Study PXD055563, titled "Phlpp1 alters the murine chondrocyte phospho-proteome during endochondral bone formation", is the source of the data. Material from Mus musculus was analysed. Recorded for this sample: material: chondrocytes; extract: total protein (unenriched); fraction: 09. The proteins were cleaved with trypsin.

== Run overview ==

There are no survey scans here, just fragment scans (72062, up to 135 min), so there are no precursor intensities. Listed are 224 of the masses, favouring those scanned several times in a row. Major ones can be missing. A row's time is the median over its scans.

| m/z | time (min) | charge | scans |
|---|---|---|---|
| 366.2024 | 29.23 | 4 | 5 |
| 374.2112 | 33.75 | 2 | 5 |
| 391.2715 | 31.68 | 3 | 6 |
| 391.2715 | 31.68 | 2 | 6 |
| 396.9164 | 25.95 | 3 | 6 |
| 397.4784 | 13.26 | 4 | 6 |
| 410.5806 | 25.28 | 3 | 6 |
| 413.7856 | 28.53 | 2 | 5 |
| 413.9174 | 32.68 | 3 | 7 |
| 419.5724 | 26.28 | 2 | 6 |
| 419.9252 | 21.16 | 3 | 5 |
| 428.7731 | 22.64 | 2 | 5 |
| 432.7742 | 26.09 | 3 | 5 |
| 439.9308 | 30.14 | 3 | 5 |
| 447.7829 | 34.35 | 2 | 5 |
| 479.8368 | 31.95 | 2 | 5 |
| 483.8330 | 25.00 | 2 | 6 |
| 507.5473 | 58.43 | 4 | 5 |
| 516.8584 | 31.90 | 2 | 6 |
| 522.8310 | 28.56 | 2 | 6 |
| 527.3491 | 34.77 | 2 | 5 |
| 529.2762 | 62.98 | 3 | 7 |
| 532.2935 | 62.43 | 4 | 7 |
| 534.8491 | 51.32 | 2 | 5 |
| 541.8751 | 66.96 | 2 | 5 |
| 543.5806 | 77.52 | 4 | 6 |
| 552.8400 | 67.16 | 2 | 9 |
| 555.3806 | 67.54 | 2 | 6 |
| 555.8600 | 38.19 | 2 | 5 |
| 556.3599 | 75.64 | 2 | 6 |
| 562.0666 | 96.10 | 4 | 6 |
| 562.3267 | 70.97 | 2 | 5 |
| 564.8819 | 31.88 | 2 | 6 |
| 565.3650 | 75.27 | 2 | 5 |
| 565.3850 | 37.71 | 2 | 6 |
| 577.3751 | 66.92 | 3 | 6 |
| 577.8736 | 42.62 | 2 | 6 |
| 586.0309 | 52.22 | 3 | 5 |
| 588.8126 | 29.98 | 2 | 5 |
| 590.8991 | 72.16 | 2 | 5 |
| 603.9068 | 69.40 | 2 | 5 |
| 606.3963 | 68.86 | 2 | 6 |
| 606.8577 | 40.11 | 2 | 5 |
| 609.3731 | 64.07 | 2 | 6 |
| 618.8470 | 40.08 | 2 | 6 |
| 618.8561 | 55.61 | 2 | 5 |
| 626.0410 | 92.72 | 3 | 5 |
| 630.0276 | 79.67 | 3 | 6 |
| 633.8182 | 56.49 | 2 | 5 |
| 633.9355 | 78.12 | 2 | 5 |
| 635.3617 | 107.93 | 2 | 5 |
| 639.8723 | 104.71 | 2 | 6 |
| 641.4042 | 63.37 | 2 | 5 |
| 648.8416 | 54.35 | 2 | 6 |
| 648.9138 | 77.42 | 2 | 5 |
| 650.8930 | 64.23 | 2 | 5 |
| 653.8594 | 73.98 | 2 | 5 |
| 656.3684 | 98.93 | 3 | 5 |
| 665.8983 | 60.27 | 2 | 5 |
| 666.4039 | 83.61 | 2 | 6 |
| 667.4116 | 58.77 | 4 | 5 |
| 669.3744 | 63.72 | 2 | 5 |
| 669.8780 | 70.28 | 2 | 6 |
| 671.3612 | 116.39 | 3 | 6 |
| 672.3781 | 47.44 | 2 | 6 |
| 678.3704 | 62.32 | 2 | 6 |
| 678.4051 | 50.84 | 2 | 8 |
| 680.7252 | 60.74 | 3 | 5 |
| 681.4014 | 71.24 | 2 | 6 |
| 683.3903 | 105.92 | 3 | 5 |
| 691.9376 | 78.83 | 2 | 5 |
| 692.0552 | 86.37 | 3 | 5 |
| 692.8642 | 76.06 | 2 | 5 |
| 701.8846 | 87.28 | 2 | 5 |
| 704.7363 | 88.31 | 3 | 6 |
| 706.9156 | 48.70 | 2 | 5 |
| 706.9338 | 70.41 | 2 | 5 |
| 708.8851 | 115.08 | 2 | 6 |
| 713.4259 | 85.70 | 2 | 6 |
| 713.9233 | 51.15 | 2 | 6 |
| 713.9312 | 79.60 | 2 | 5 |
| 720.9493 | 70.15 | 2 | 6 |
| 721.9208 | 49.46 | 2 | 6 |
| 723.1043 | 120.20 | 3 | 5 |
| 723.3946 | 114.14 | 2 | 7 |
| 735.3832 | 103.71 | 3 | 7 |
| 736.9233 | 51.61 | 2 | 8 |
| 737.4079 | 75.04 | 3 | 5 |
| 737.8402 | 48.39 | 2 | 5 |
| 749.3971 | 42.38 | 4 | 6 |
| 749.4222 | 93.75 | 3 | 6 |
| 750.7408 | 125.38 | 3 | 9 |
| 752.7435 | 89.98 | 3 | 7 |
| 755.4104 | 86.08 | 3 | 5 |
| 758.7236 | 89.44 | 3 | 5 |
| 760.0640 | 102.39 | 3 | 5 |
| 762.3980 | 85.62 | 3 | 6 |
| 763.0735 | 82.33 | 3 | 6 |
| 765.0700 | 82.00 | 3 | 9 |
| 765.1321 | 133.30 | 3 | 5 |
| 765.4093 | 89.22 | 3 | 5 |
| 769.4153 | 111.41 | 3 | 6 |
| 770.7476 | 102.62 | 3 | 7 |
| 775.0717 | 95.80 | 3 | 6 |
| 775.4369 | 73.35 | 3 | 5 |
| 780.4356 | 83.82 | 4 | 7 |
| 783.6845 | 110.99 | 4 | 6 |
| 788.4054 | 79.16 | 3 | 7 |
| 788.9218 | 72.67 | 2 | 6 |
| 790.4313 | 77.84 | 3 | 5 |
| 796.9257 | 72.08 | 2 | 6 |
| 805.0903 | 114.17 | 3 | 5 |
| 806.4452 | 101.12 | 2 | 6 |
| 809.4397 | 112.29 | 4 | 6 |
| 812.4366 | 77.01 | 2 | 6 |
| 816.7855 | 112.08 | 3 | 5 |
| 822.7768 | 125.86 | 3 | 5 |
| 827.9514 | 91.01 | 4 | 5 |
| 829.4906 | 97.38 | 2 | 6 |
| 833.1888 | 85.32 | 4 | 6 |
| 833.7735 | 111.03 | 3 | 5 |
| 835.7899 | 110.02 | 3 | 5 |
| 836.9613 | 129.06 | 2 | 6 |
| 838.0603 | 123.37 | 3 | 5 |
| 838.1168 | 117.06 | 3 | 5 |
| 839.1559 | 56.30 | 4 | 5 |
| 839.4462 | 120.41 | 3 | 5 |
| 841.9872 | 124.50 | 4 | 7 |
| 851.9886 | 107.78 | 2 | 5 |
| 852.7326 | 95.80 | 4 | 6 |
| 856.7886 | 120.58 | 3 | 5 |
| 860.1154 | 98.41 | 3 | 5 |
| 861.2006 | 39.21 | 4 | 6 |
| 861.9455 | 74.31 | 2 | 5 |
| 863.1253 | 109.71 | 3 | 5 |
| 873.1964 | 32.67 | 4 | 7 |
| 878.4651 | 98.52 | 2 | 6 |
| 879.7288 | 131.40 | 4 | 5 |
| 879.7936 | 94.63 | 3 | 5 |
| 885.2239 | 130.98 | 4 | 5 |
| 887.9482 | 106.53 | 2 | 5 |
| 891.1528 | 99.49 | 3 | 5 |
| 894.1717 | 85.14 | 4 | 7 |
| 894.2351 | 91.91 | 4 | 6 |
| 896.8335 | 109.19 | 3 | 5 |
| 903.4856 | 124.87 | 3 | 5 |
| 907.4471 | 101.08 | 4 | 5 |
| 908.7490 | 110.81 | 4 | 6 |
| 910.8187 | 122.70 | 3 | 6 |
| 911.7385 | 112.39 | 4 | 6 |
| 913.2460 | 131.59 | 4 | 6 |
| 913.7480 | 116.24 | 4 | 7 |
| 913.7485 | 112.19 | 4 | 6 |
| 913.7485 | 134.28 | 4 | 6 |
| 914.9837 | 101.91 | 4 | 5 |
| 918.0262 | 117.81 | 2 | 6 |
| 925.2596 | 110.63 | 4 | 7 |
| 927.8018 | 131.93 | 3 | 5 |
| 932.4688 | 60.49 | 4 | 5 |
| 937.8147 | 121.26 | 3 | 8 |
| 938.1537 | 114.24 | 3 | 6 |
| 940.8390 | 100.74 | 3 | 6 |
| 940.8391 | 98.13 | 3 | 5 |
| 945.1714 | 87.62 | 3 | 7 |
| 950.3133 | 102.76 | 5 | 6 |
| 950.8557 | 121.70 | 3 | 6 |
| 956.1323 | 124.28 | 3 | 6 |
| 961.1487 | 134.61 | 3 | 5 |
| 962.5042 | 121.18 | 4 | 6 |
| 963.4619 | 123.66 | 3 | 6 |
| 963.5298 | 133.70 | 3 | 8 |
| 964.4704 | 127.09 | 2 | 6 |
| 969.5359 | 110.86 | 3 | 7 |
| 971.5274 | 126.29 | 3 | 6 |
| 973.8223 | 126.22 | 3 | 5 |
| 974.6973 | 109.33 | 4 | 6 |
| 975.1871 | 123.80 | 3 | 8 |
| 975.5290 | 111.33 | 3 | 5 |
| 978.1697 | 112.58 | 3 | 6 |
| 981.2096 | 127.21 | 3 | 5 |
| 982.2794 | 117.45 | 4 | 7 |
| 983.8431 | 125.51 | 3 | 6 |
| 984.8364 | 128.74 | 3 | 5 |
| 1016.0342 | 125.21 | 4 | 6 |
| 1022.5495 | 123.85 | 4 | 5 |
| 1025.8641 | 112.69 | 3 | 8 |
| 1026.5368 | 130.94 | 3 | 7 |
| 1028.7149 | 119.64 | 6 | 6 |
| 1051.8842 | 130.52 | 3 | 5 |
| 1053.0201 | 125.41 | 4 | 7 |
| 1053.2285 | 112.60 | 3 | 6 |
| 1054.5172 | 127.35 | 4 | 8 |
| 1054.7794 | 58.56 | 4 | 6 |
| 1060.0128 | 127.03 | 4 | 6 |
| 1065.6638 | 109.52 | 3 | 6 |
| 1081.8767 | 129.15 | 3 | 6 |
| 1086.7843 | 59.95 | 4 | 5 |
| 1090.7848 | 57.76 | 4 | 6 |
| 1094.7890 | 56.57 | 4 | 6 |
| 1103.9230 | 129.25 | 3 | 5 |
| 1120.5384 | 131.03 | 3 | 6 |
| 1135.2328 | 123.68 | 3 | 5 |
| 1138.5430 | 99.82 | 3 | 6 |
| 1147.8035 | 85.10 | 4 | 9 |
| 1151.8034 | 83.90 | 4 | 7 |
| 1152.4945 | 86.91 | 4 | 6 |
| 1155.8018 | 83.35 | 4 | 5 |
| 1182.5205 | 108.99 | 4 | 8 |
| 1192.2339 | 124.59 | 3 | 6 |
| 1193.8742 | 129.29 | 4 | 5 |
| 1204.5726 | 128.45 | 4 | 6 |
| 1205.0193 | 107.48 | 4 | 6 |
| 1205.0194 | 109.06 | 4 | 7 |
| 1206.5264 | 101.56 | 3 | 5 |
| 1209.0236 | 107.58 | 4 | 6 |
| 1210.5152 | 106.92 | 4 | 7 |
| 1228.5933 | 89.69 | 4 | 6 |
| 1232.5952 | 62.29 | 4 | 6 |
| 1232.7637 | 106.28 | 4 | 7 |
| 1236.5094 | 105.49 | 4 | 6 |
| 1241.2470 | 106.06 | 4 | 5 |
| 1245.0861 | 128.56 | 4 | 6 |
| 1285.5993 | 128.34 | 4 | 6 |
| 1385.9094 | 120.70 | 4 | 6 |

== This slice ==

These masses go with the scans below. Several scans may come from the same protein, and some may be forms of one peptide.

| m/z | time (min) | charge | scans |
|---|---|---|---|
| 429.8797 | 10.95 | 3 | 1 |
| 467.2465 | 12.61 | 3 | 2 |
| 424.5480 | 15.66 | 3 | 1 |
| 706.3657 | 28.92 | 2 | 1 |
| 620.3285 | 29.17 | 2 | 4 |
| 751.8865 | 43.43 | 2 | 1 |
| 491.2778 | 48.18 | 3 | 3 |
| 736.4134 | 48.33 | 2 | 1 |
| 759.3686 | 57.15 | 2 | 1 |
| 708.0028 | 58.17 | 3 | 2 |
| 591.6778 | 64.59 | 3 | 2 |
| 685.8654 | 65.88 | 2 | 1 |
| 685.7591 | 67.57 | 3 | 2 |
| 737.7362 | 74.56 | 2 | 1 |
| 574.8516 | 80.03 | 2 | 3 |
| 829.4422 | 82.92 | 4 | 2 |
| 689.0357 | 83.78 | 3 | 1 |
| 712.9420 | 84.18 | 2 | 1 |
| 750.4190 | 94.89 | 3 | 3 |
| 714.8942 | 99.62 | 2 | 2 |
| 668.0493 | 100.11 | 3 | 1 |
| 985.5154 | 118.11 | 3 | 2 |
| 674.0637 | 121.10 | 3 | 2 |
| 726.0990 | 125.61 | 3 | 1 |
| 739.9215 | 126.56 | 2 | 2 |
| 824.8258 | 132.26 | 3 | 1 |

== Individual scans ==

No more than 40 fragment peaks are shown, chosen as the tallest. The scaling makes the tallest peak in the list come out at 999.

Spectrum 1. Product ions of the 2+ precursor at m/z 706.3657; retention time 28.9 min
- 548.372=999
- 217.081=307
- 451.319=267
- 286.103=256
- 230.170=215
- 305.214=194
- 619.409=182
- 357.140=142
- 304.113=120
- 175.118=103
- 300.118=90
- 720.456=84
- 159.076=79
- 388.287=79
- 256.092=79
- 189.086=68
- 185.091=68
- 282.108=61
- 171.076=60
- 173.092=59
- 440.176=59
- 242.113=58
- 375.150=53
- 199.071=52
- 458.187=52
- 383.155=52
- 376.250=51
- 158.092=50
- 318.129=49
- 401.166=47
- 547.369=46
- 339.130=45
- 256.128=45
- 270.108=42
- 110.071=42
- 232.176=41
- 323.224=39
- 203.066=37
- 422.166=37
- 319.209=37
Top candidate: TDSATDTTAPK[TMTpro]
Confidence: very high, 99%
Protein: Fatty acid synthase (Fasn, P19096)
Identified fragments:
y(1)	451.319
y(2)	548.372
y(3)	619.409
y(4)	720.456
b(2)	217.081
b(3)	304.113
b(4)	375.150
b(2)-H2O	199.071
b(3)-H2O	286.103
b(4)-H2O	357.140
b(5)-H2O	458.187
a(2)	189.086
internal SA	159.076
internal AT	173.092
internal DS	203.066
internal TDT-H2O	300.118
internal TDT	318.129
tag ion	305.214

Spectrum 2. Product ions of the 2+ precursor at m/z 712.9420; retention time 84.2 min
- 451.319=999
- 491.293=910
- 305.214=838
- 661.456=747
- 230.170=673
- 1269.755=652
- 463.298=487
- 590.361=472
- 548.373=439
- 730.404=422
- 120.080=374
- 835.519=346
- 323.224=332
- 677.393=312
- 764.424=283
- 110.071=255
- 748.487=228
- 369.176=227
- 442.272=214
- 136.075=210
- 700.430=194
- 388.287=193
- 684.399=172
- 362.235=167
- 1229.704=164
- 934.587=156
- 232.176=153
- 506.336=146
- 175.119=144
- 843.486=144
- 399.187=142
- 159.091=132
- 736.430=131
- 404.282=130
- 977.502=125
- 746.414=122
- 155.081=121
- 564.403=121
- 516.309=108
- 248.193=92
Top candidate: [TMTpro]-WVSSPLK[TMTpro]
Confidence: very high, 99%
Protein: Fatty acid synthase (Fasn, P19096) (or a close relative)
Identified fragments:
y(1)	451.319
y(2)	564.403
y(3)	661.456
y(4)	748.487
y(5)	835.519
y(6)	934.587
b(1)	491.293
b(2)	590.361
b(3)	677.393
b(4)	764.424
b(4)-H2O	746.414
a(1)	463.298
a(4)	736.430
immonium W	159.091
tag ion	305.214

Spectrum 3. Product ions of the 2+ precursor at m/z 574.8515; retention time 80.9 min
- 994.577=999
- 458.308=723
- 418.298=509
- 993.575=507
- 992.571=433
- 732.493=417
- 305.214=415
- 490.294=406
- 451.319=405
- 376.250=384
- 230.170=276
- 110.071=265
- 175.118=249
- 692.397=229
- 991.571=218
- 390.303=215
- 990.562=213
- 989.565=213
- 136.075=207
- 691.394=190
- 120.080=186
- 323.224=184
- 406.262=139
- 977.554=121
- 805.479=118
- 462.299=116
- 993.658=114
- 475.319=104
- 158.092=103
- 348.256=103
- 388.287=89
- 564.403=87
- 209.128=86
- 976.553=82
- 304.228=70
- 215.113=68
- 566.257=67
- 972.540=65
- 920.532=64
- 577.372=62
Top candidate: [TMTpro]-AVTDLLGR
Confidence: low, 45%
Protein: Actin nucleation-promoting factor WASL (Wasl, Q91YD9), if the peptide is right
Identified fragments:
y(1)	175.118
y(4)	458.308
b(1)	376.250
b(2)	475.319
b(4)	691.394
y(1)-NH3	158.092
y(2)-NH3	215.113
a(1)	348.256
tag ion	305.214

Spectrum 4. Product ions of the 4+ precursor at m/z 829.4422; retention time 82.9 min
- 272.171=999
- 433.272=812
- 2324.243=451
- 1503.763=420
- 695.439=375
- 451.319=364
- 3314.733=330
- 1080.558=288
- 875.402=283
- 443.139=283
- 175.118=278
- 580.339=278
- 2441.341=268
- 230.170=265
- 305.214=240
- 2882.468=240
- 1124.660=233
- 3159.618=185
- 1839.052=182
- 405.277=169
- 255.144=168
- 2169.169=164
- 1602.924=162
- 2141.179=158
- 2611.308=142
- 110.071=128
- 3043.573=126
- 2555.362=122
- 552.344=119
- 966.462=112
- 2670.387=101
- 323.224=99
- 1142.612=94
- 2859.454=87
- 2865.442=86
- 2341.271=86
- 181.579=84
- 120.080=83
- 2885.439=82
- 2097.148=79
Top candidate: [TMTpro]-QPDDDVPMEQPRPPQRPITSLLVEPR
Confidence: high, 90%
Protein: Probable RNA/DNA demethylase ALKBH6 (Alkbh6, Q8K2U2)
Identified fragments:
y(1)	175.118
y(2)	272.171
y(10)	1124.660
y(14)	1602.924
y(20)	2341.271
y(22)	2555.362
y(23)	2670.387
y(25)	2882.468
b(1)	433.272
b(5)	875.402
b(24)	3043.573
y(2)-NH3	255.144
y(16)-NH3	1839.052
y(20)-NH3	2324.243
y(25)-NH3	2865.442
a(1)	405.277
prec	3314.733
internal PDDD	443.139
tag ion	305.214

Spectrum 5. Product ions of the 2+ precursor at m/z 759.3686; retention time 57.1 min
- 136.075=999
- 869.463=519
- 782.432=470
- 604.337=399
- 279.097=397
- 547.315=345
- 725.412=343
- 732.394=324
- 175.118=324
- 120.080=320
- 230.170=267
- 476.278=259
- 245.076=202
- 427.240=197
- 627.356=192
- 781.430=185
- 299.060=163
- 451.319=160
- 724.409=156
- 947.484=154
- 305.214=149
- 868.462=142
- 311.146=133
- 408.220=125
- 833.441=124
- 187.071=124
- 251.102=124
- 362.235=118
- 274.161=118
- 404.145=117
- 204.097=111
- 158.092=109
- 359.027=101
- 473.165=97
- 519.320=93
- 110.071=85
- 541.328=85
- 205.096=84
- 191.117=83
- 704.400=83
Top candidate: [TMTpro]-GNAGQTNYGFAN
Confidence: very high, 99%
Protein: Fatty acid synthase (Fasn, P19096)
Identified fragments:
y(2)	204.097
b(1)	362.235
b(2)	476.278
b(3)	547.315
b(4)	604.337
b(5)	732.394
b(6)	833.441
b(7)	947.484
y(2)-NH3	187.071
a(3)	519.320
a(5)	704.400
immonium F	120.080
immonium Y	136.075
tag ion	305.214

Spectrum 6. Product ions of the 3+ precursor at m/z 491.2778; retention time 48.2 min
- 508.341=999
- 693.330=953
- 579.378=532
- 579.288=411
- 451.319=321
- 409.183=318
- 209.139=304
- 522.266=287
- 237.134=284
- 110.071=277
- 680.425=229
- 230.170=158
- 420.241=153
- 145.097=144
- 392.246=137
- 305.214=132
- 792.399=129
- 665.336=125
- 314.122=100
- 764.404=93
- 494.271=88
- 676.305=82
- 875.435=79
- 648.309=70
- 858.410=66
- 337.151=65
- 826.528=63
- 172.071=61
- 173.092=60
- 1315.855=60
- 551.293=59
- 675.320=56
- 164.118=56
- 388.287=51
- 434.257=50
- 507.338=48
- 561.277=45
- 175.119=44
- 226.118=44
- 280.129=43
Top candidate: HVGDLGNVTAGK[TMTpro]
Confidence: very high, 99%
Protein: Superoxide dismutase [Cu-Zn] (Sod1, P08228)
Identified fragments:
y(1)	451.319
y(2)	508.341
y(3)	579.378
y(4)	680.425
b(2)	237.134
b(4)	409.183
b(5)	522.266
b(6)	579.288
b(7)	693.330
b(8)	792.399
b(6)-H2O	561.277
b(7)-H2O	675.320
b(7)-NH3	676.305
b(9)-H2O	875.435
a(2)	209.139
a(5)	494.271
a(6)	551.293
a(7)	665.336
a(8)	764.404
internal TA-CO	145.097
internal GN	172.071
internal TA	173.092
immonium H	110.071
tag ion	305.214

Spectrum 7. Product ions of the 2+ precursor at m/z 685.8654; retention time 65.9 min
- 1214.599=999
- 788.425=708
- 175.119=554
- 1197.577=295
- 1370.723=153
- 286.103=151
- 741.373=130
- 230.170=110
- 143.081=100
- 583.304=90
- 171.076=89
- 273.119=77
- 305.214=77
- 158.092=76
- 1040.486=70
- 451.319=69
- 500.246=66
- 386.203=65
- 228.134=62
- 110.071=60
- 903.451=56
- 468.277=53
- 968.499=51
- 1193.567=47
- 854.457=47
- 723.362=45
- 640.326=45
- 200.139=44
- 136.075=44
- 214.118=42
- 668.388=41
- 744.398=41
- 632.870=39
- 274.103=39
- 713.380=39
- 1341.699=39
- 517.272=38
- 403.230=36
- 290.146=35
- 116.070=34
Top candidate: [TMTpro]-YN[Deamidated]GTLNLDR
Confidence: very high, 99%
Protein: Fatty acid synthase (Fasn, P19096)
Identified fragments:
y(1)	175.119
y(2)	290.146
y(3)	403.230
y(4)	517.272
y(7)	788.425
y(8)	903.451
b(1)	468.277
b(2)	583.304
b(3)	640.326
b(4)	741.373
b(5)	854.457
b(6)	968.499
y(1)-NH3	158.092
y(2)-NH3	273.119
y(3)-NH3	386.203
y(4)-NH3	500.246
b(4)-H2O	723.362
a(4)	713.380
prec	1370.723
internal LN-CO	200.139
internal LN	228.134
internal N[Deamidated]GT	274.103
immonium Y	136.075
tag ion	305.214

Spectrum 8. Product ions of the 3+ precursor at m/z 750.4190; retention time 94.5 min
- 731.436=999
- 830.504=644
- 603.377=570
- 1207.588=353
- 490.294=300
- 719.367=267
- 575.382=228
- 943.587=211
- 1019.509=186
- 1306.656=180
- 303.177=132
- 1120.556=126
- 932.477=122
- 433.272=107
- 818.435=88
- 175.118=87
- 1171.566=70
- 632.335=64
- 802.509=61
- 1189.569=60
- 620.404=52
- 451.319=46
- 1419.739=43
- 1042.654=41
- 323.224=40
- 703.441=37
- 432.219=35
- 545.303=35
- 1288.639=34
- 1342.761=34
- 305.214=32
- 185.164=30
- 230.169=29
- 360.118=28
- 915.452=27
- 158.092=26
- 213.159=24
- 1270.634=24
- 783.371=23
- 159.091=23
Top candidate: [TMTpro]-QGIQVLVSTSNVSSLEGAR
Confidence: very high, 99%
Protein: Fatty acid synthase (Fasn, P19096)
Identified fragments:
y(1)	175.118
y(3)	303.177
y(4)	432.219
y(5)	545.303
y(6)	632.335
y(7)	719.367
y(8)	818.435
y(9)	932.477
y(10)	1019.509
y(11)	1120.556
y(12)	1207.588
y(13)	1306.656
y(14)	1419.739
b(1)	433.272
b(2)	490.294
b(3)	603.377
b(4)	731.436
b(5)	830.504
b(6)	943.587
b(7)	1042.654
y(1)-NH3	158.092
y(9)-NH3	915.452
y(12)-H2O	1189.569
y(13)-H2O	1288.639
a(3)	575.382
a(4)	703.441
a(5)	802.509
internal VL-CO	185.164
internal VL	213.159
tag ion	305.214

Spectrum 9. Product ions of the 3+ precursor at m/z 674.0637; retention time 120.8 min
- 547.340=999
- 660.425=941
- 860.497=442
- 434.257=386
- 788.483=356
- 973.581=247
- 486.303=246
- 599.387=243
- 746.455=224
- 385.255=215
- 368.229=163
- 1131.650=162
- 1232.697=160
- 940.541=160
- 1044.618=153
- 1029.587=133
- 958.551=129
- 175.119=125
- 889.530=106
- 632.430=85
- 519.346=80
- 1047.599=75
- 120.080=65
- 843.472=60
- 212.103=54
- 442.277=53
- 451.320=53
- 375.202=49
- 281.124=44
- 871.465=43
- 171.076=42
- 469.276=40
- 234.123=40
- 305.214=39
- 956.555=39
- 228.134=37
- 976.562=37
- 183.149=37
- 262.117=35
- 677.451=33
Top candidate: [TMTpro]-ELIQTSALNFLTPLR
Confidence: very high, 99%
Protein: Endophilin-B1 (Sh3glb1, Q9JK48)
Identified fragments:
y(1)	175.119
y(3)	385.255
y(4)	486.303
y(5)	599.387
y(6)	746.455
y(7)	860.497
y(8)	973.581
y(9)	1044.618
y(10)	1131.650
y(11)	1232.697
b(1)	434.257
b(2)	547.340
b(3)	660.425
b(4)	788.483
b(5)	889.530
b(6)	976.562
b(7)	1047.599
y(3)-NH3	368.229
y(4)-NH3	469.276
y(7)-NH3	843.472
y(8)-NH3	956.555
b(6)-H2O	958.551
b(7)-H2O	1029.587
a(2)	519.346
a(3)	632.430
internal LN	228.134
internal NF-CO	234.123
internal NF	262.117
internal LNF	375.202
immonium F	120.080
tag ion	305.214

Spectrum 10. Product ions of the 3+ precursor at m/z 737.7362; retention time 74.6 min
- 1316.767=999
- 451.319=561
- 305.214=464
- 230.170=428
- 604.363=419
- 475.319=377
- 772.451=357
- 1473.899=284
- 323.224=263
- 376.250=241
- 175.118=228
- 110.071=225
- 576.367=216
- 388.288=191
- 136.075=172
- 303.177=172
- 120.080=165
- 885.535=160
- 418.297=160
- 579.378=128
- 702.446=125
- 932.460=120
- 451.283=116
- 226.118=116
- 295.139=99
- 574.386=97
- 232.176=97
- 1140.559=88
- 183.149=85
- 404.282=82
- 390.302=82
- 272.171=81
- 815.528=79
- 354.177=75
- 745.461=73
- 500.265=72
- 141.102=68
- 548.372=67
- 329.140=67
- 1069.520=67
Top candidate: [TMTpro]-AVVAGIQQAHAEQLANMR
Confidence: very high, 99%
Protein: MAP kinase-activated protein kinase 5 (Mapkapk5, O54992)
Identified fragments:
y(1)	175.118
y(8)	932.460
y(9)	1069.520
y(10)	1140.559
b(1)	376.250
b(2)	475.319
b(3)	574.386
b(5)	702.446
b(6)	815.528
immonium H	110.071
tag ion	305.214

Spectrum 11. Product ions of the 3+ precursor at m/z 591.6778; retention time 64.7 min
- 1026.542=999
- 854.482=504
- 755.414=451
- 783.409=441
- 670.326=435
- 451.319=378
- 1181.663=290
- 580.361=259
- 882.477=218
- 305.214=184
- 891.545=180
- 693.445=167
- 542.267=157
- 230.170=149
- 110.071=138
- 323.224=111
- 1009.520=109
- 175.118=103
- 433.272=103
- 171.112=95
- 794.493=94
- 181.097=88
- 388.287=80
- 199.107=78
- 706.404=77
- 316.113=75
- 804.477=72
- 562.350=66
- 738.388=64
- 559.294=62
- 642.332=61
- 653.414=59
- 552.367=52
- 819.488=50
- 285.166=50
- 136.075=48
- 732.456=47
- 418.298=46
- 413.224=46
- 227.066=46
Top candidate: RQQEQLVPTLEK[TMTpro]
Confidence: very high, 99%
Protein: Fatty acid synthase (Fasn, P19096)
Identified fragments:
y(1)	451.319
y(2)	580.361
y(3)	693.445
y(4)	794.493
y(5)	891.545
b(2)	285.166
b(3)	413.224
b(4)	542.267
b(5)	670.326
b(6)	783.409
b(7)	882.477
y(2)-H2O	562.350
a(5)	642.332
a(6)	755.414
a(7)	854.482
tag ion	305.214

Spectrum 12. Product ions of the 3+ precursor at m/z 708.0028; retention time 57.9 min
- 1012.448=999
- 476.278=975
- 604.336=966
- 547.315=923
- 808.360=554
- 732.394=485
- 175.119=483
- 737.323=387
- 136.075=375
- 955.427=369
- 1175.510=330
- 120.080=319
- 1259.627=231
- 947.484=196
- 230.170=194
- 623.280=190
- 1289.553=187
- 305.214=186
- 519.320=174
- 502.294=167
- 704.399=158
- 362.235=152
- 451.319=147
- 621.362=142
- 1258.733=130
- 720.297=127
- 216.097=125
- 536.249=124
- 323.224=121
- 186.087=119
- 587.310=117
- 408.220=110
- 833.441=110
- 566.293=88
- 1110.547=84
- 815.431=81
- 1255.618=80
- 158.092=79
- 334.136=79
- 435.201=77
Against scan 5, this peptide measures about 604.26 Da heavier. Recurring here: that scan's b(1), b(2), b(3), b(4), b(5), b(6) and b(7). Moved by the same mass: that scan's y(2) to 808.360 (y(7) here).
Top candidate: [TMTpro]-GNAGQTNYGFANSTMER
Confidence: very high, 99%
Protein: Fatty acid synthase (Fasn, P19096)
Identified fragments:
y(1)	175.119
y(3)	435.201
y(4)	536.249
y(5)	623.280
y(6)	737.323
y(7)	808.360
y(8)	955.427
y(9)	1012.448
y(10)	1175.510
y(11)	1289.553
b(1)	362.235
b(2)	476.278
b(3)	547.315
b(4)	604.336
b(5)	732.394
b(6)	833.441
b(7)	947.484
b(8)	1110.547
y(1)-NH3	158.092
y(6)-NH3	720.297
b(4)-NH3	587.310
b(6)-H2O	815.431
a(3)	519.320
a(5)	704.399
internal NA	186.087
internal TN	216.097
immonium F	120.080
immonium Y	136.075
tag ion	305.214

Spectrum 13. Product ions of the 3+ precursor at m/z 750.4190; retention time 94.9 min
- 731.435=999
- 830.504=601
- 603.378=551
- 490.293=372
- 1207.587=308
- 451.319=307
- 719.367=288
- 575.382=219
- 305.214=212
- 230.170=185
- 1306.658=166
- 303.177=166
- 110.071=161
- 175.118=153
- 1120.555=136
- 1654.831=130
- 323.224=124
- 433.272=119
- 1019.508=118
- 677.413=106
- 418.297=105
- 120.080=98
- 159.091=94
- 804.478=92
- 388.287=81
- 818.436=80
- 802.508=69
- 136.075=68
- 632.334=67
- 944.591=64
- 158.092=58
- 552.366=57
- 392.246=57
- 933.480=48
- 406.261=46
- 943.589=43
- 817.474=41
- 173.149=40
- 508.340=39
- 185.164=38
Same precursor as scan 8 and at about the same time. Shared peaks include scan 8's y(3), y(6), y(7), y(8), y(10), y(11), y(12) and y(13).
Top candidate: [TMTpro]-QGIQVLVSTSNVSSLEGAR
Confidence: very high, 99%
Protein: Fatty acid synthase (Fasn, P19096)
Identified fragments:
y(1)	175.118
y(3)	303.177
y(6)	632.334
y(7)	719.367
y(8)	818.436
y(10)	1019.508
y(11)	1120.555
y(12)	1207.587
y(13)	1306.658
b(1)	433.272
b(2)	490.293
b(3)	603.378
b(4)	731.435
b(5)	830.504
b(6)	943.589
y(1)-NH3	158.092
a(3)	575.382
a(5)	802.508
tag ion	305.214

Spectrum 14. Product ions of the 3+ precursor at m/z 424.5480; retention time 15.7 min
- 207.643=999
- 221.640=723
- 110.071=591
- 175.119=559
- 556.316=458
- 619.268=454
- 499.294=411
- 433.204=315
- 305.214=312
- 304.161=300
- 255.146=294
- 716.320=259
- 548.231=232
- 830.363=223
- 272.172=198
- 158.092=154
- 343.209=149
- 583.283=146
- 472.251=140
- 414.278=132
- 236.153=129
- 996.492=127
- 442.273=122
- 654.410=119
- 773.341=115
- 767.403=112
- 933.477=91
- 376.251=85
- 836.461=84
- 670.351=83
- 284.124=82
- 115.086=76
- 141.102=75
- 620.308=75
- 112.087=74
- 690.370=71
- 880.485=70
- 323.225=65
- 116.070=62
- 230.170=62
Top candidate: [TMTpro]-HGGPADEER
Confidence: very high, 99%
Protein: Superoxide dismutase [Cu-Zn] (Sod1, P08228)
Identified fragments:
y(1)	175.119
y(2)	304.161
y(3)	433.204
y(4)	548.231
y(5)	619.268
y(6)	716.320
y(7)	773.341
y(8)	830.363
b(1)	442.273
b(1) 2+	221.640
b(2)	499.294
b(3)	556.316
y(1)-NH3	158.092
a(1)	414.278
internal PAD	284.124
immonium H	110.071
immonium R-NH3	112.087
tag ion	305.214

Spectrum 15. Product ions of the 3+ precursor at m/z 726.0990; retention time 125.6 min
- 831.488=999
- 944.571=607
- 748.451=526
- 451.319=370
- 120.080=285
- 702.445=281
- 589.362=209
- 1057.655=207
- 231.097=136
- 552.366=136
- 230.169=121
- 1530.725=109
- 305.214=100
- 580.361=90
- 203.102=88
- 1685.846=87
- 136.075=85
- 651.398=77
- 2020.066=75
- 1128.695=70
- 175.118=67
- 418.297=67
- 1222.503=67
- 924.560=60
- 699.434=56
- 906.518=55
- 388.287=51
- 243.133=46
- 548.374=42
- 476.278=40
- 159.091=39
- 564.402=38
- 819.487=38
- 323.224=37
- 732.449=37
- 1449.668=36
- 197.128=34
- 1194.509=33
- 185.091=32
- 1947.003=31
Top candidate: [TMTpro]-GNLLELLAAASAPAEK[TMTpro]
Confidence: very high, 99%
Protein: von Willebrand factor A domain-containing protein 1 (Vwa1, Q8R2Z5)
Identified fragments:
y(1)	451.319
y(2)	580.361
y(3)	651.398
y(4)	748.451
y(5)	819.487
y(6)	906.518
b(2)	476.278
b(3)	589.362
b(4)	702.445
b(5)	831.488
b(6)	944.571
b(7)	1057.655
b(8)	1128.695
internal LE	243.133
tag ion	305.214

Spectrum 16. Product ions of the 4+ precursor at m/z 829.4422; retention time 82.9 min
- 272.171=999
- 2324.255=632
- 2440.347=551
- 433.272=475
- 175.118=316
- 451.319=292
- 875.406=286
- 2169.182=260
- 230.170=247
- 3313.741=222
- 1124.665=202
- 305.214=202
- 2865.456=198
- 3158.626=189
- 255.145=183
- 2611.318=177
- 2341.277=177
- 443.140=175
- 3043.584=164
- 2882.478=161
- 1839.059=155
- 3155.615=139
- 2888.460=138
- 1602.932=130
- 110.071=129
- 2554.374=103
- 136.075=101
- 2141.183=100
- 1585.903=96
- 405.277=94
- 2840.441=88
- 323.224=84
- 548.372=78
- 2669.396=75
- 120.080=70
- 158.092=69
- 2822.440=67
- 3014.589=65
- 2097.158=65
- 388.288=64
The same precursor as scan 4 and at about the same time. The peaks in common include that scan's b(5), b(24), y(1), y(2), y(10), y(14), y(20) and y(25).
Top candidate: [TMTpro]-QPDDDVPMEQPRPPQRPITSLLVEPR
Confidence: high, 90%
Protein: Probable RNA/DNA demethylase ALKBH6 (Alkbh6, Q8K2U2)
Identified fragments:
y(1)	175.118
y(2)	272.171
y(10)	1124.665
y(14)	1602.932
y(20)	2341.277
y(21)	2440.347
y(25)	2882.478
b(1)	433.272
b(5)	875.406
b(24)	3043.584
y(1)-NH3	158.092
y(2)-NH3	255.145
y(14)-NH3	1585.903
y(16)-NH3	1839.059
y(20)-NH3	2324.255
y(25)-NH3	2865.456
a(1)	405.277
internal PDDD	443.140
tag ion	305.214

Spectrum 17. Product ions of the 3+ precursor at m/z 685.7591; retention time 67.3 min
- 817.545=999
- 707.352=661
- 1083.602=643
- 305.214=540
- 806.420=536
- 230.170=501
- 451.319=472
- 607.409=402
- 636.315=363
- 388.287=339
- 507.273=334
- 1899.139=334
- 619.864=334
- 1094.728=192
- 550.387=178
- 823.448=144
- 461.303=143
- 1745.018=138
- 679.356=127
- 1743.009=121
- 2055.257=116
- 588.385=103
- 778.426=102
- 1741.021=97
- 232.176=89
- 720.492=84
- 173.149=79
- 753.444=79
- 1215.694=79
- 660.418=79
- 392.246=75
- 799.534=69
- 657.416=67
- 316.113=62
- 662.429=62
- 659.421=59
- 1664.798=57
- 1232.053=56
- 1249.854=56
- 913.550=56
Top candidate: [TMTpro]-SDEAVK[TMTpro]PLGVK[TMTpro]
Confidence: very high, 99%
Protein: Fatty acid synthase (Fasn, P19096)
Identified fragments:
y(1)	451.319
y(2)	550.387
y(3)	607.409
y(4)	720.492
y(5)	817.545
y(6)	1249.854
b(1)	392.246
b(2)	507.273
b(3)	636.315
b(4)	707.352
b(5)	806.420
b(6) 2+	619.864
b(9) 2+	753.444
a(4)	679.356
a(5)	778.426
prec	2055.257
internal DEA	316.113
tag ion	305.214

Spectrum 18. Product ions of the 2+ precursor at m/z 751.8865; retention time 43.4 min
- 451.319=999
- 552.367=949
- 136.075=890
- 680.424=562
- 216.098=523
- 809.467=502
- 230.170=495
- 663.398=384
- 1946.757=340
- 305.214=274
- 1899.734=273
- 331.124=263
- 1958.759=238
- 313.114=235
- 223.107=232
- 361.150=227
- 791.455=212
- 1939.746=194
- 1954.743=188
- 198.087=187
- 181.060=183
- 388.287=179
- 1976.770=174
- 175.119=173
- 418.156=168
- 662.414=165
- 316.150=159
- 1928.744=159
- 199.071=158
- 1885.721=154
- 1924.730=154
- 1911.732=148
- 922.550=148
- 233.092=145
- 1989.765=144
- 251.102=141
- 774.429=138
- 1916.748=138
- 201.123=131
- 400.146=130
Top candidate: YSQSDLEQTK[TMTpro]
Confidence: very high, 99%
Protein: Structural maintenance of chromosomes protein 1A (Smc1a, Q9CU62)
Identified fragments:
y(1)	451.319
y(2)	552.367
y(3)	680.424
y(4)	809.467
y(5)	922.550
b(2)	251.102
y(3)-H2O	662.414
y(3)-NH3	663.398
y(4)-H2O	791.455
b(2)-H2O	233.092
b(3)-H2O	361.150
a(2)	223.107
internal SQ-H2O	198.087
internal SQ	216.098
internal QSD-H2O	313.114
internal SDL	316.150
internal QSD	331.124
internal SQSD	418.156
immonium Y	136.075
tag ion	305.214

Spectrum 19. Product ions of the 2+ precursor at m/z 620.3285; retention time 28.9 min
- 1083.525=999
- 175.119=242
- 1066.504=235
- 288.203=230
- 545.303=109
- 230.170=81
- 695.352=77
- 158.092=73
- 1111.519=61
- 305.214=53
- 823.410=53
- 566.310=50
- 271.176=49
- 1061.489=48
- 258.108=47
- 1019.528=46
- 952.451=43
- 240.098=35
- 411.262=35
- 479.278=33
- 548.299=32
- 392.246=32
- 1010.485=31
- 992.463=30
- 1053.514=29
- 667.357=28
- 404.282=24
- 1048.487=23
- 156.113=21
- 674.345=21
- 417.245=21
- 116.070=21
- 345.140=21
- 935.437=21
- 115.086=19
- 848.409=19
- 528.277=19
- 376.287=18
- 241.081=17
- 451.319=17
Top candidate: [TMTpro]-SSSEQELR
Confidence: very high, 99%
Protein: Endophilin-B1 (Sh3glb1, Q9JK48)
Identified fragments:
y(1)	175.119
y(2)	288.203
y(3)	417.245
y(4)	545.303
y(5)	674.345
y(7)	848.409
b(1)	392.246
b(2)	479.278
b(3)	566.310
b(4)	695.352
b(5)	823.410
b(6)	952.451
y(1)-NH3	158.092
y(2)-NH3	271.176
y(4)-NH3	528.277
b(3)-H2O	548.299
a(4)	667.357
internal SEQ	345.140
tag ion	305.214

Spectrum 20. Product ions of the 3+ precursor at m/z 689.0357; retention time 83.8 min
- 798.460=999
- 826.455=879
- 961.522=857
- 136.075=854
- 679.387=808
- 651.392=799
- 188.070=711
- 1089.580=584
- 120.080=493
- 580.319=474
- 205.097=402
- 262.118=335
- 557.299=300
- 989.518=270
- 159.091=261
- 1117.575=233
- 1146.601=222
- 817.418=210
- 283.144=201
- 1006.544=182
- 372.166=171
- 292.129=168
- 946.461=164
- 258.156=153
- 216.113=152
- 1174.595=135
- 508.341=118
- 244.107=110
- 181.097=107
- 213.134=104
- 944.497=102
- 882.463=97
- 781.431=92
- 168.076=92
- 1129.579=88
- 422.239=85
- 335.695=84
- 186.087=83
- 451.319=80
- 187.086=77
Top candidate: [TMTpro]-DHIM[Oxidation]EIFSTYGK[TMTpro]
Confidence: very high, 99%
Protein: RNA-binding protein with serine-rich domain 1 (Rnps1, Q99M28)
Identified fragments:
y(1)	451.319
y(2)	508.341
y(6)	1006.544
b(2)	557.299
b(3) 2+	335.695
b(4)	817.418
b(5)	946.461
y(6)-NH3	989.518
b(5)-CH4SO	882.463
immonium F	120.080
immonium Y	136.075

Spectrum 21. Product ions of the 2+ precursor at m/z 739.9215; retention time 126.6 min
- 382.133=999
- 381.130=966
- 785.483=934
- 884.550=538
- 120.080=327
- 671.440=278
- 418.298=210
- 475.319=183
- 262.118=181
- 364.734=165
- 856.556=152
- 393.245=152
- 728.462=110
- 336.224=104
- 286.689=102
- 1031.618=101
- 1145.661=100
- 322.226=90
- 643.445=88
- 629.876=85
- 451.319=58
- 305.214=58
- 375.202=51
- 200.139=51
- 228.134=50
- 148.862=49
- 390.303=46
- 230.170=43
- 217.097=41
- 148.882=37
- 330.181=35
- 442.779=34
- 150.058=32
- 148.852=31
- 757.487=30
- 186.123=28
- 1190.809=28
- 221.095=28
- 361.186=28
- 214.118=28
Top candidate: [TMTpro]-LGPVGGVFNLAM
Confidence: very high, 99%
Protein: Fatty acid synthase (Fasn, P19096)
Identified fragments:
y(1)	150.058
y(2)	221.095
b(1)	418.298
b(2)	475.319
b(4)	671.440
b(5)	728.462
b(6)	785.483
b(7)	884.550
b(8)	1031.618
b(9)	1145.661
a(1)	390.303
a(4)	643.445
a(6)	757.487
a(7)	856.556
internal NL-CO	200.139
internal VGG	214.118
internal NL	228.134
internal FN	262.118
internal VFN	361.186
internal FNL	375.202
immonium F	120.080
tag ion	305.214

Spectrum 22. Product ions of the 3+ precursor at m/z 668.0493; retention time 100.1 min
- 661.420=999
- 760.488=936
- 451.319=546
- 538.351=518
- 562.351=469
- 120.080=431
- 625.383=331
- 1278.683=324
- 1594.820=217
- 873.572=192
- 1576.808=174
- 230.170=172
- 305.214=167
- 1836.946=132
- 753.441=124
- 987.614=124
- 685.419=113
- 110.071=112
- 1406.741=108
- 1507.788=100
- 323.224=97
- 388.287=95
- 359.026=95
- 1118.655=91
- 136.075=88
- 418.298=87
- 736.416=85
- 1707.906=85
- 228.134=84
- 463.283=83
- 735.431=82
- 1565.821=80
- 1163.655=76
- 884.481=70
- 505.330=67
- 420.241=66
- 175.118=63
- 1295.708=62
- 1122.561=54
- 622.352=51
Top candidate: [TMTpro]-GTVVVLNMMQSSK[TMTpro]
Confidence: very high, 99%
Protein: Protein unc-45 homolog A (Unc45a, Q99KD5)
Identified fragments:
y(1)	451.319
y(2)	538.351
y(3)	625.383
y(4)	753.441
y(5)	884.481
b(2)	463.283
b(3)	562.351
b(4)	661.420
b(5)	760.488
b(6)	873.572
b(7)	987.614
b(8)	1118.655
y(4)-H2O	735.431
y(4)-NH3	736.416
internal LN	228.134
tag ion	305.214

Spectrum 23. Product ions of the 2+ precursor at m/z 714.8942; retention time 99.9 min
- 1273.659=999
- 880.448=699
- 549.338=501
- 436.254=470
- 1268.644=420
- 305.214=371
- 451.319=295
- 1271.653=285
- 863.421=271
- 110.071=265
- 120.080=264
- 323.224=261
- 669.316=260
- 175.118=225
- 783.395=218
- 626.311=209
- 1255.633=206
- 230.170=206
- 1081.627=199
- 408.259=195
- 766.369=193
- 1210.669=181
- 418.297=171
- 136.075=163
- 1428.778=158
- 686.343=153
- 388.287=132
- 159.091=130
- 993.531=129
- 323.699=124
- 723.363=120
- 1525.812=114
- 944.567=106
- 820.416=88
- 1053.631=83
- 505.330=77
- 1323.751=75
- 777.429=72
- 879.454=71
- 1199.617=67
Top candidate: [TMTpro]-MLPPPPMWR
Confidence: very high, 99%
Protein: RNA-binding protein with serine-rich domain 1 (Rnps1, Q99M28)
Identified fragments:
y(1)	175.118
y(5)	686.343
y(6)	783.395
y(7)	880.448
y(8)	993.531
b(1)	436.254
b(2)	549.338
y(5)-NH3	669.316
y(6)-NH3	766.369
y(7)-NH3	863.421
a(1)	408.259
prec	1428.778
immonium W	159.091
tag ion	305.214

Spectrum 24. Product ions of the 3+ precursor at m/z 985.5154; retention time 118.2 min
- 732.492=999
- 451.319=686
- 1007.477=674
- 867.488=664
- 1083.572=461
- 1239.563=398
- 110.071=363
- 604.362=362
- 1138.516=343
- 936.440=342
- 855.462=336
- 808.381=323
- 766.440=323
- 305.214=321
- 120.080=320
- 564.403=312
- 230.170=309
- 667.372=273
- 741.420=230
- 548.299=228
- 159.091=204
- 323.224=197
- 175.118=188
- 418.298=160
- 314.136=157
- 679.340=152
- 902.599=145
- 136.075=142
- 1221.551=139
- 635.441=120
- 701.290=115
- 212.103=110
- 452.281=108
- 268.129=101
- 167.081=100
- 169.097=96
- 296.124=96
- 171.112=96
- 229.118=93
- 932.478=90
Top candidate: [TMTpro]-QDMEQAMTPSEMANALGLPALK[TMTpro]
Confidence: very high, 99%
Protein: ADP-ribosylation factor-like protein 1 (Arl1, P61211)
Identified fragments:
y(1)	451.319
y(2)	564.403
y(3)	635.441
y(4)	732.492
y(6)	902.599
y(12) 2+	766.440
b(2)	548.299
b(3)	679.340
b(4)	808.381
b(5)	936.440
b(6)	1007.477
b(7)	1138.516
b(8)	1239.563
b(8)-H2O	1221.551
internal PA	169.097
internal LG	171.112
internal PSE-H2O	296.124
internal PSE	314.136
tag ion	305.214

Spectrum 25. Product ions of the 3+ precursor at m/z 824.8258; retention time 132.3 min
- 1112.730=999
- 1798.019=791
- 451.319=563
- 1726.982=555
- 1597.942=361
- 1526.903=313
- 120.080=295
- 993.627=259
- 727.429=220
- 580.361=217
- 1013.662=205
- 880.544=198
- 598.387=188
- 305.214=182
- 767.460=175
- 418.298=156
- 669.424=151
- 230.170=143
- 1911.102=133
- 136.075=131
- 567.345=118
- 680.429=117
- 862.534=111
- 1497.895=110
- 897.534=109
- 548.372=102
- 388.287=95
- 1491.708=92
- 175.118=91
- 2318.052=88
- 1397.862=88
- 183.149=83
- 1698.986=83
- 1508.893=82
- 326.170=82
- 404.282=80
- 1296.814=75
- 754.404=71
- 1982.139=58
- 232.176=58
Top candidate: [TMTpro]-VYISLLPLDDGLSLAFK[TMTpro]
Confidence: very high, 99%
Protein: Catechol O-methyltransferase domain-containing protein 1 (Comtd1, Q8BIG7)
Identified fragments:
y(1)	451.319
y(2)	598.387
y(3)	669.424
b(1)	404.282
b(2)	567.345
b(3)	680.429
b(4)	767.460
b(5)	880.544
b(6)	993.627
b(5)-H2O	862.534
internal PLD	326.170
immonium F	120.080
immonium Y	136.075
tag ion	305.214

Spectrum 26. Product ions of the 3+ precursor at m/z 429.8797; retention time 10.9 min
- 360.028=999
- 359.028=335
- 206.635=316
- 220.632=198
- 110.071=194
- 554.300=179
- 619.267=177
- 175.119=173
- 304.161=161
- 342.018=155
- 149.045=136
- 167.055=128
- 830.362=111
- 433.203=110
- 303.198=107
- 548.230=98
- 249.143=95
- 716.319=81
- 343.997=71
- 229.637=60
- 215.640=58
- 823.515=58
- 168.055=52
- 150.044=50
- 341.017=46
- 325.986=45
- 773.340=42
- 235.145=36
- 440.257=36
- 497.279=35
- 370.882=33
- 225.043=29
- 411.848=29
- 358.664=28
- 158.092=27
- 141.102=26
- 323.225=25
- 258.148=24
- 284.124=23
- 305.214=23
Against scan 14, this peptide measures about 16.00 Da heavier. Recurring here: that scan's y(1), y(2), y(3), y(4), y(5), y(6), y(7) and y(8). Moved by the same mass, divided by the ion's charge: scan 14's b(1) 2+ to 229.637.
Top candidate: [TMTpro]-H[Oxidation]GGPADEER
Confidence: high, 90%
Protein: Superoxide dismutase [Cu-Zn] (Sod1, P08228)
Identified fragments:
y(1)	175.119
y(2)	304.161
y(3)	433.203
y(4)	548.230
y(5)	619.267
y(6)	716.319
y(6) 2+	358.664
y(7)	773.340
y(8)	830.362
b(1) 2+	229.637
b(2) 2+	258.148
y(1)-NH3	158.092
b(2)-H2O	497.279
b(2)-H2O 2+	249.143
b(3)-H2O	554.300
internal PAD	284.124
immonium H	110.071
tag ion	305.214

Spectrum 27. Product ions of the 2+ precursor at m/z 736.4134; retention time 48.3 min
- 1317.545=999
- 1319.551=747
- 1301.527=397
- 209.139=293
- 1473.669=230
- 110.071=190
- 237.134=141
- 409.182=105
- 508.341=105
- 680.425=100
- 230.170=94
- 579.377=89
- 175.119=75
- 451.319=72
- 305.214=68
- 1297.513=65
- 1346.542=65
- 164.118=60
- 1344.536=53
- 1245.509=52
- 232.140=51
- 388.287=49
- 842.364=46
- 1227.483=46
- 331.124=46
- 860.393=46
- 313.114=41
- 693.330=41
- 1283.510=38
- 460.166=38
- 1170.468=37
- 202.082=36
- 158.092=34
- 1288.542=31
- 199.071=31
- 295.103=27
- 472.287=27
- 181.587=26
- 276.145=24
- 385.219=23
The same neutral mass as scan 6, in a different charge state and at about the same time. Recurring here: scan 6's b(2), b(4), b(7), y(1), y(2), y(3) and y(4).
Top candidate: HVGDLGNVTAGK[TMTpro]
Confidence: very high, 99%
Protein: Superoxide dismutase [Cu-Zn] (Sod1, P08228)
Identified fragments:
y(1)	451.319
y(2)	508.341
y(3)	579.377
y(4)	680.425
b(2)	237.134
b(4)	409.182
b(7)	693.330
b(3)-H2O	276.145
a(2)	209.139
immonium H	110.071
tag ion	305.214

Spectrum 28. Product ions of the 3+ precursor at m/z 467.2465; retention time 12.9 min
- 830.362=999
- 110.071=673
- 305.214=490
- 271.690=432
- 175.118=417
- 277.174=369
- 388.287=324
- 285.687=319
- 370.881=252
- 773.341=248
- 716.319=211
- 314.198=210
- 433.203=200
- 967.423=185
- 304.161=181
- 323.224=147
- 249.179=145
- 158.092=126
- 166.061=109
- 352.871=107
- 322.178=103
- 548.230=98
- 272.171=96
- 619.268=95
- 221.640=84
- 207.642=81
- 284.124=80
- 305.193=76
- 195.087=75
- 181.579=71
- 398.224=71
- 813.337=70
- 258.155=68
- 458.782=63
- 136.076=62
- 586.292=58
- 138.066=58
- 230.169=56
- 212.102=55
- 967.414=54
Compared with scan 14, the neutral mass is about 128.10 Da heavier. The peaks in common include that scan's y(1), y(2), y(3), y(4), y(5), y(6), y(7) and y(8). Shifted by that mass, divided by the ion's charge: that scan's b(1) 2+ to 285.687 (b(2) 2+ here).
Top candidate: [TMTpro]-KHGGPADEER
Confidence: very high, 98%
Protein: Superoxide dismutase [Cu-Zn] (Sod1, P08228)
Identified fragments:
y(1)	175.118
y(2)	304.161
y(3)	433.203
y(4)	548.230
y(5)	619.268
y(6)	716.319
y(7)	773.341
y(8)	830.362
y(9)	967.423
b(2) 2+	285.687
b(3) 2+	314.198
y(1)-NH3	158.092
y(8)-NH3	813.337
b(2)-NH3 2+	277.174
b(3)-H2O 2+	305.193
internal HG	195.087
internal GGP	212.102
internal PAD	284.124
immonium H	110.071
tag ion	305.214

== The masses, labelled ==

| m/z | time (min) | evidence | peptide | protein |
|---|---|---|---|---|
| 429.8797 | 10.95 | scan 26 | [TMTpro]-H[Oxidation]GGPADEER | Sod1 |
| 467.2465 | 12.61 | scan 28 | [TMTpro]-KHGGPADEER | Sod1 |
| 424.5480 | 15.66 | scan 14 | [TMTpro]-HGGPADEER | Sod1 |
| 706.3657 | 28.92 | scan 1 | TDSATDTTAPK[TMTpro] | Fasn |
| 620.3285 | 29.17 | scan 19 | [TMTpro]-SSSEQELR | Sh3glb1 |
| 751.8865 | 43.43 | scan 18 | YSQSDLEQTK[TMTpro] | Smc1a |
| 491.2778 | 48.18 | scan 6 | HVGDLGNVTAGK[TMTpro] | Sod1 |
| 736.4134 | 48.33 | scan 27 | HVGDLGNVTAGK[TMTpro] | Sod1 |
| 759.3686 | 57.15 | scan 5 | [TMTpro]-GNAGQTNYGFAN | Fasn |
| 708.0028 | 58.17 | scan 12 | [TMTpro]-GNAGQTNYGFANSTMER | Fasn |
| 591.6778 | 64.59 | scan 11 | RQQEQLVPTLEK[TMTpro] | Fasn |
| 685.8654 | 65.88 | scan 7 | [TMTpro]-YN[Deamidated]GTLNLDR | Fasn |
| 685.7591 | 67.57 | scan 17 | [TMTpro]-SDEAVK[TMTpro]PLGVK[TMTpro] | Fasn |
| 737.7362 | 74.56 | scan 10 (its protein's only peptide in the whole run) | [TMTpro]-AVVAGIQQAHAEQLANMR | Mapkapk5 (rests on one peptide) |
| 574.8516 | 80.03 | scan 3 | [TMTpro]-AVTDLLGR (only a guess) | Wasl, if the peptide is right |
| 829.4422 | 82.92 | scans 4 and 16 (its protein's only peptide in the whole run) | [TMTpro]-QPDDDVPMEQPRPPQRPITSLLVEPR | Alkbh6 (rests on one peptide) |
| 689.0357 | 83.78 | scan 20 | [TMTpro]-DHIM[Oxidation]EIFSTYGK[TMTpro] | Rnps1 |
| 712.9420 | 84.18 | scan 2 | [TMTpro]-WVSSPLK[TMTpro] | Fasn (or a close relative) |
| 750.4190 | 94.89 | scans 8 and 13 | [TMTpro]-QGIQVLVSTSNVSSLEGAR | Fasn |
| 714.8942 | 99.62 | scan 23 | [TMTpro]-MLPPPPMWR | Rnps1 |
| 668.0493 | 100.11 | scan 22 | [TMTpro]-GTVVVLNMMQSSK[TMTpro] | Unc45a |
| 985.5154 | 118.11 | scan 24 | [TMTpro]-QDMEQAMTPSEMANALGLPALK[TMTpro] | Arl1 |
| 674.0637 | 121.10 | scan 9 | [TMTpro]-ELIQTSALNFLTPLR | Sh3glb1 |
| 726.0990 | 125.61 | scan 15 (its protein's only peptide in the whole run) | [TMTpro]-GNLLELLAAASAPAEK[TMTpro] | Vwa1 (rests on one peptide) |
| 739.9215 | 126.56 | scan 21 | [TMTpro]-LGPVGGVFNLAM | Fasn |
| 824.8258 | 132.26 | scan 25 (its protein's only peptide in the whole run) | [TMTpro]-VYISLLPLDDGLSLAFK[TMTpro] | Comtd1 (rests on one peptide) |

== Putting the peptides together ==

- Scans 1, 2, 5, 7, 8, 11, 12, 13, 17 and 21: 9 peptides of Fatty acid synthase (Fasn, P19096). These scans cover residues 523-533, 1106-1117, 1539-1545, 1928-1946, 1955-1966, 1989-1997, 2020-2036 and 2188-2198 of its 2504 residues. 1 of the peptides could also come from a close relative.
- Scans 6, 14, 26, 27 and 28: 3 peptides of Superoxide dismutase [Cu-Zn] (Sod1, P08228). These scans cover residues 71-92 of its 154 residues.
- Scans 9 and 19: 2 peptides of Endophilin-B1 (Sh3glb1, Q9JK48). These scans cover residues 134-148 and 189-196 of its 365 residues.
- Scans 20 and 23: 2 peptides of RNA-binding protein with serine-rich domain 1 (Rnps1, Q99M28). These scans cover residues 175-186 and 256-264 of its 305 residues.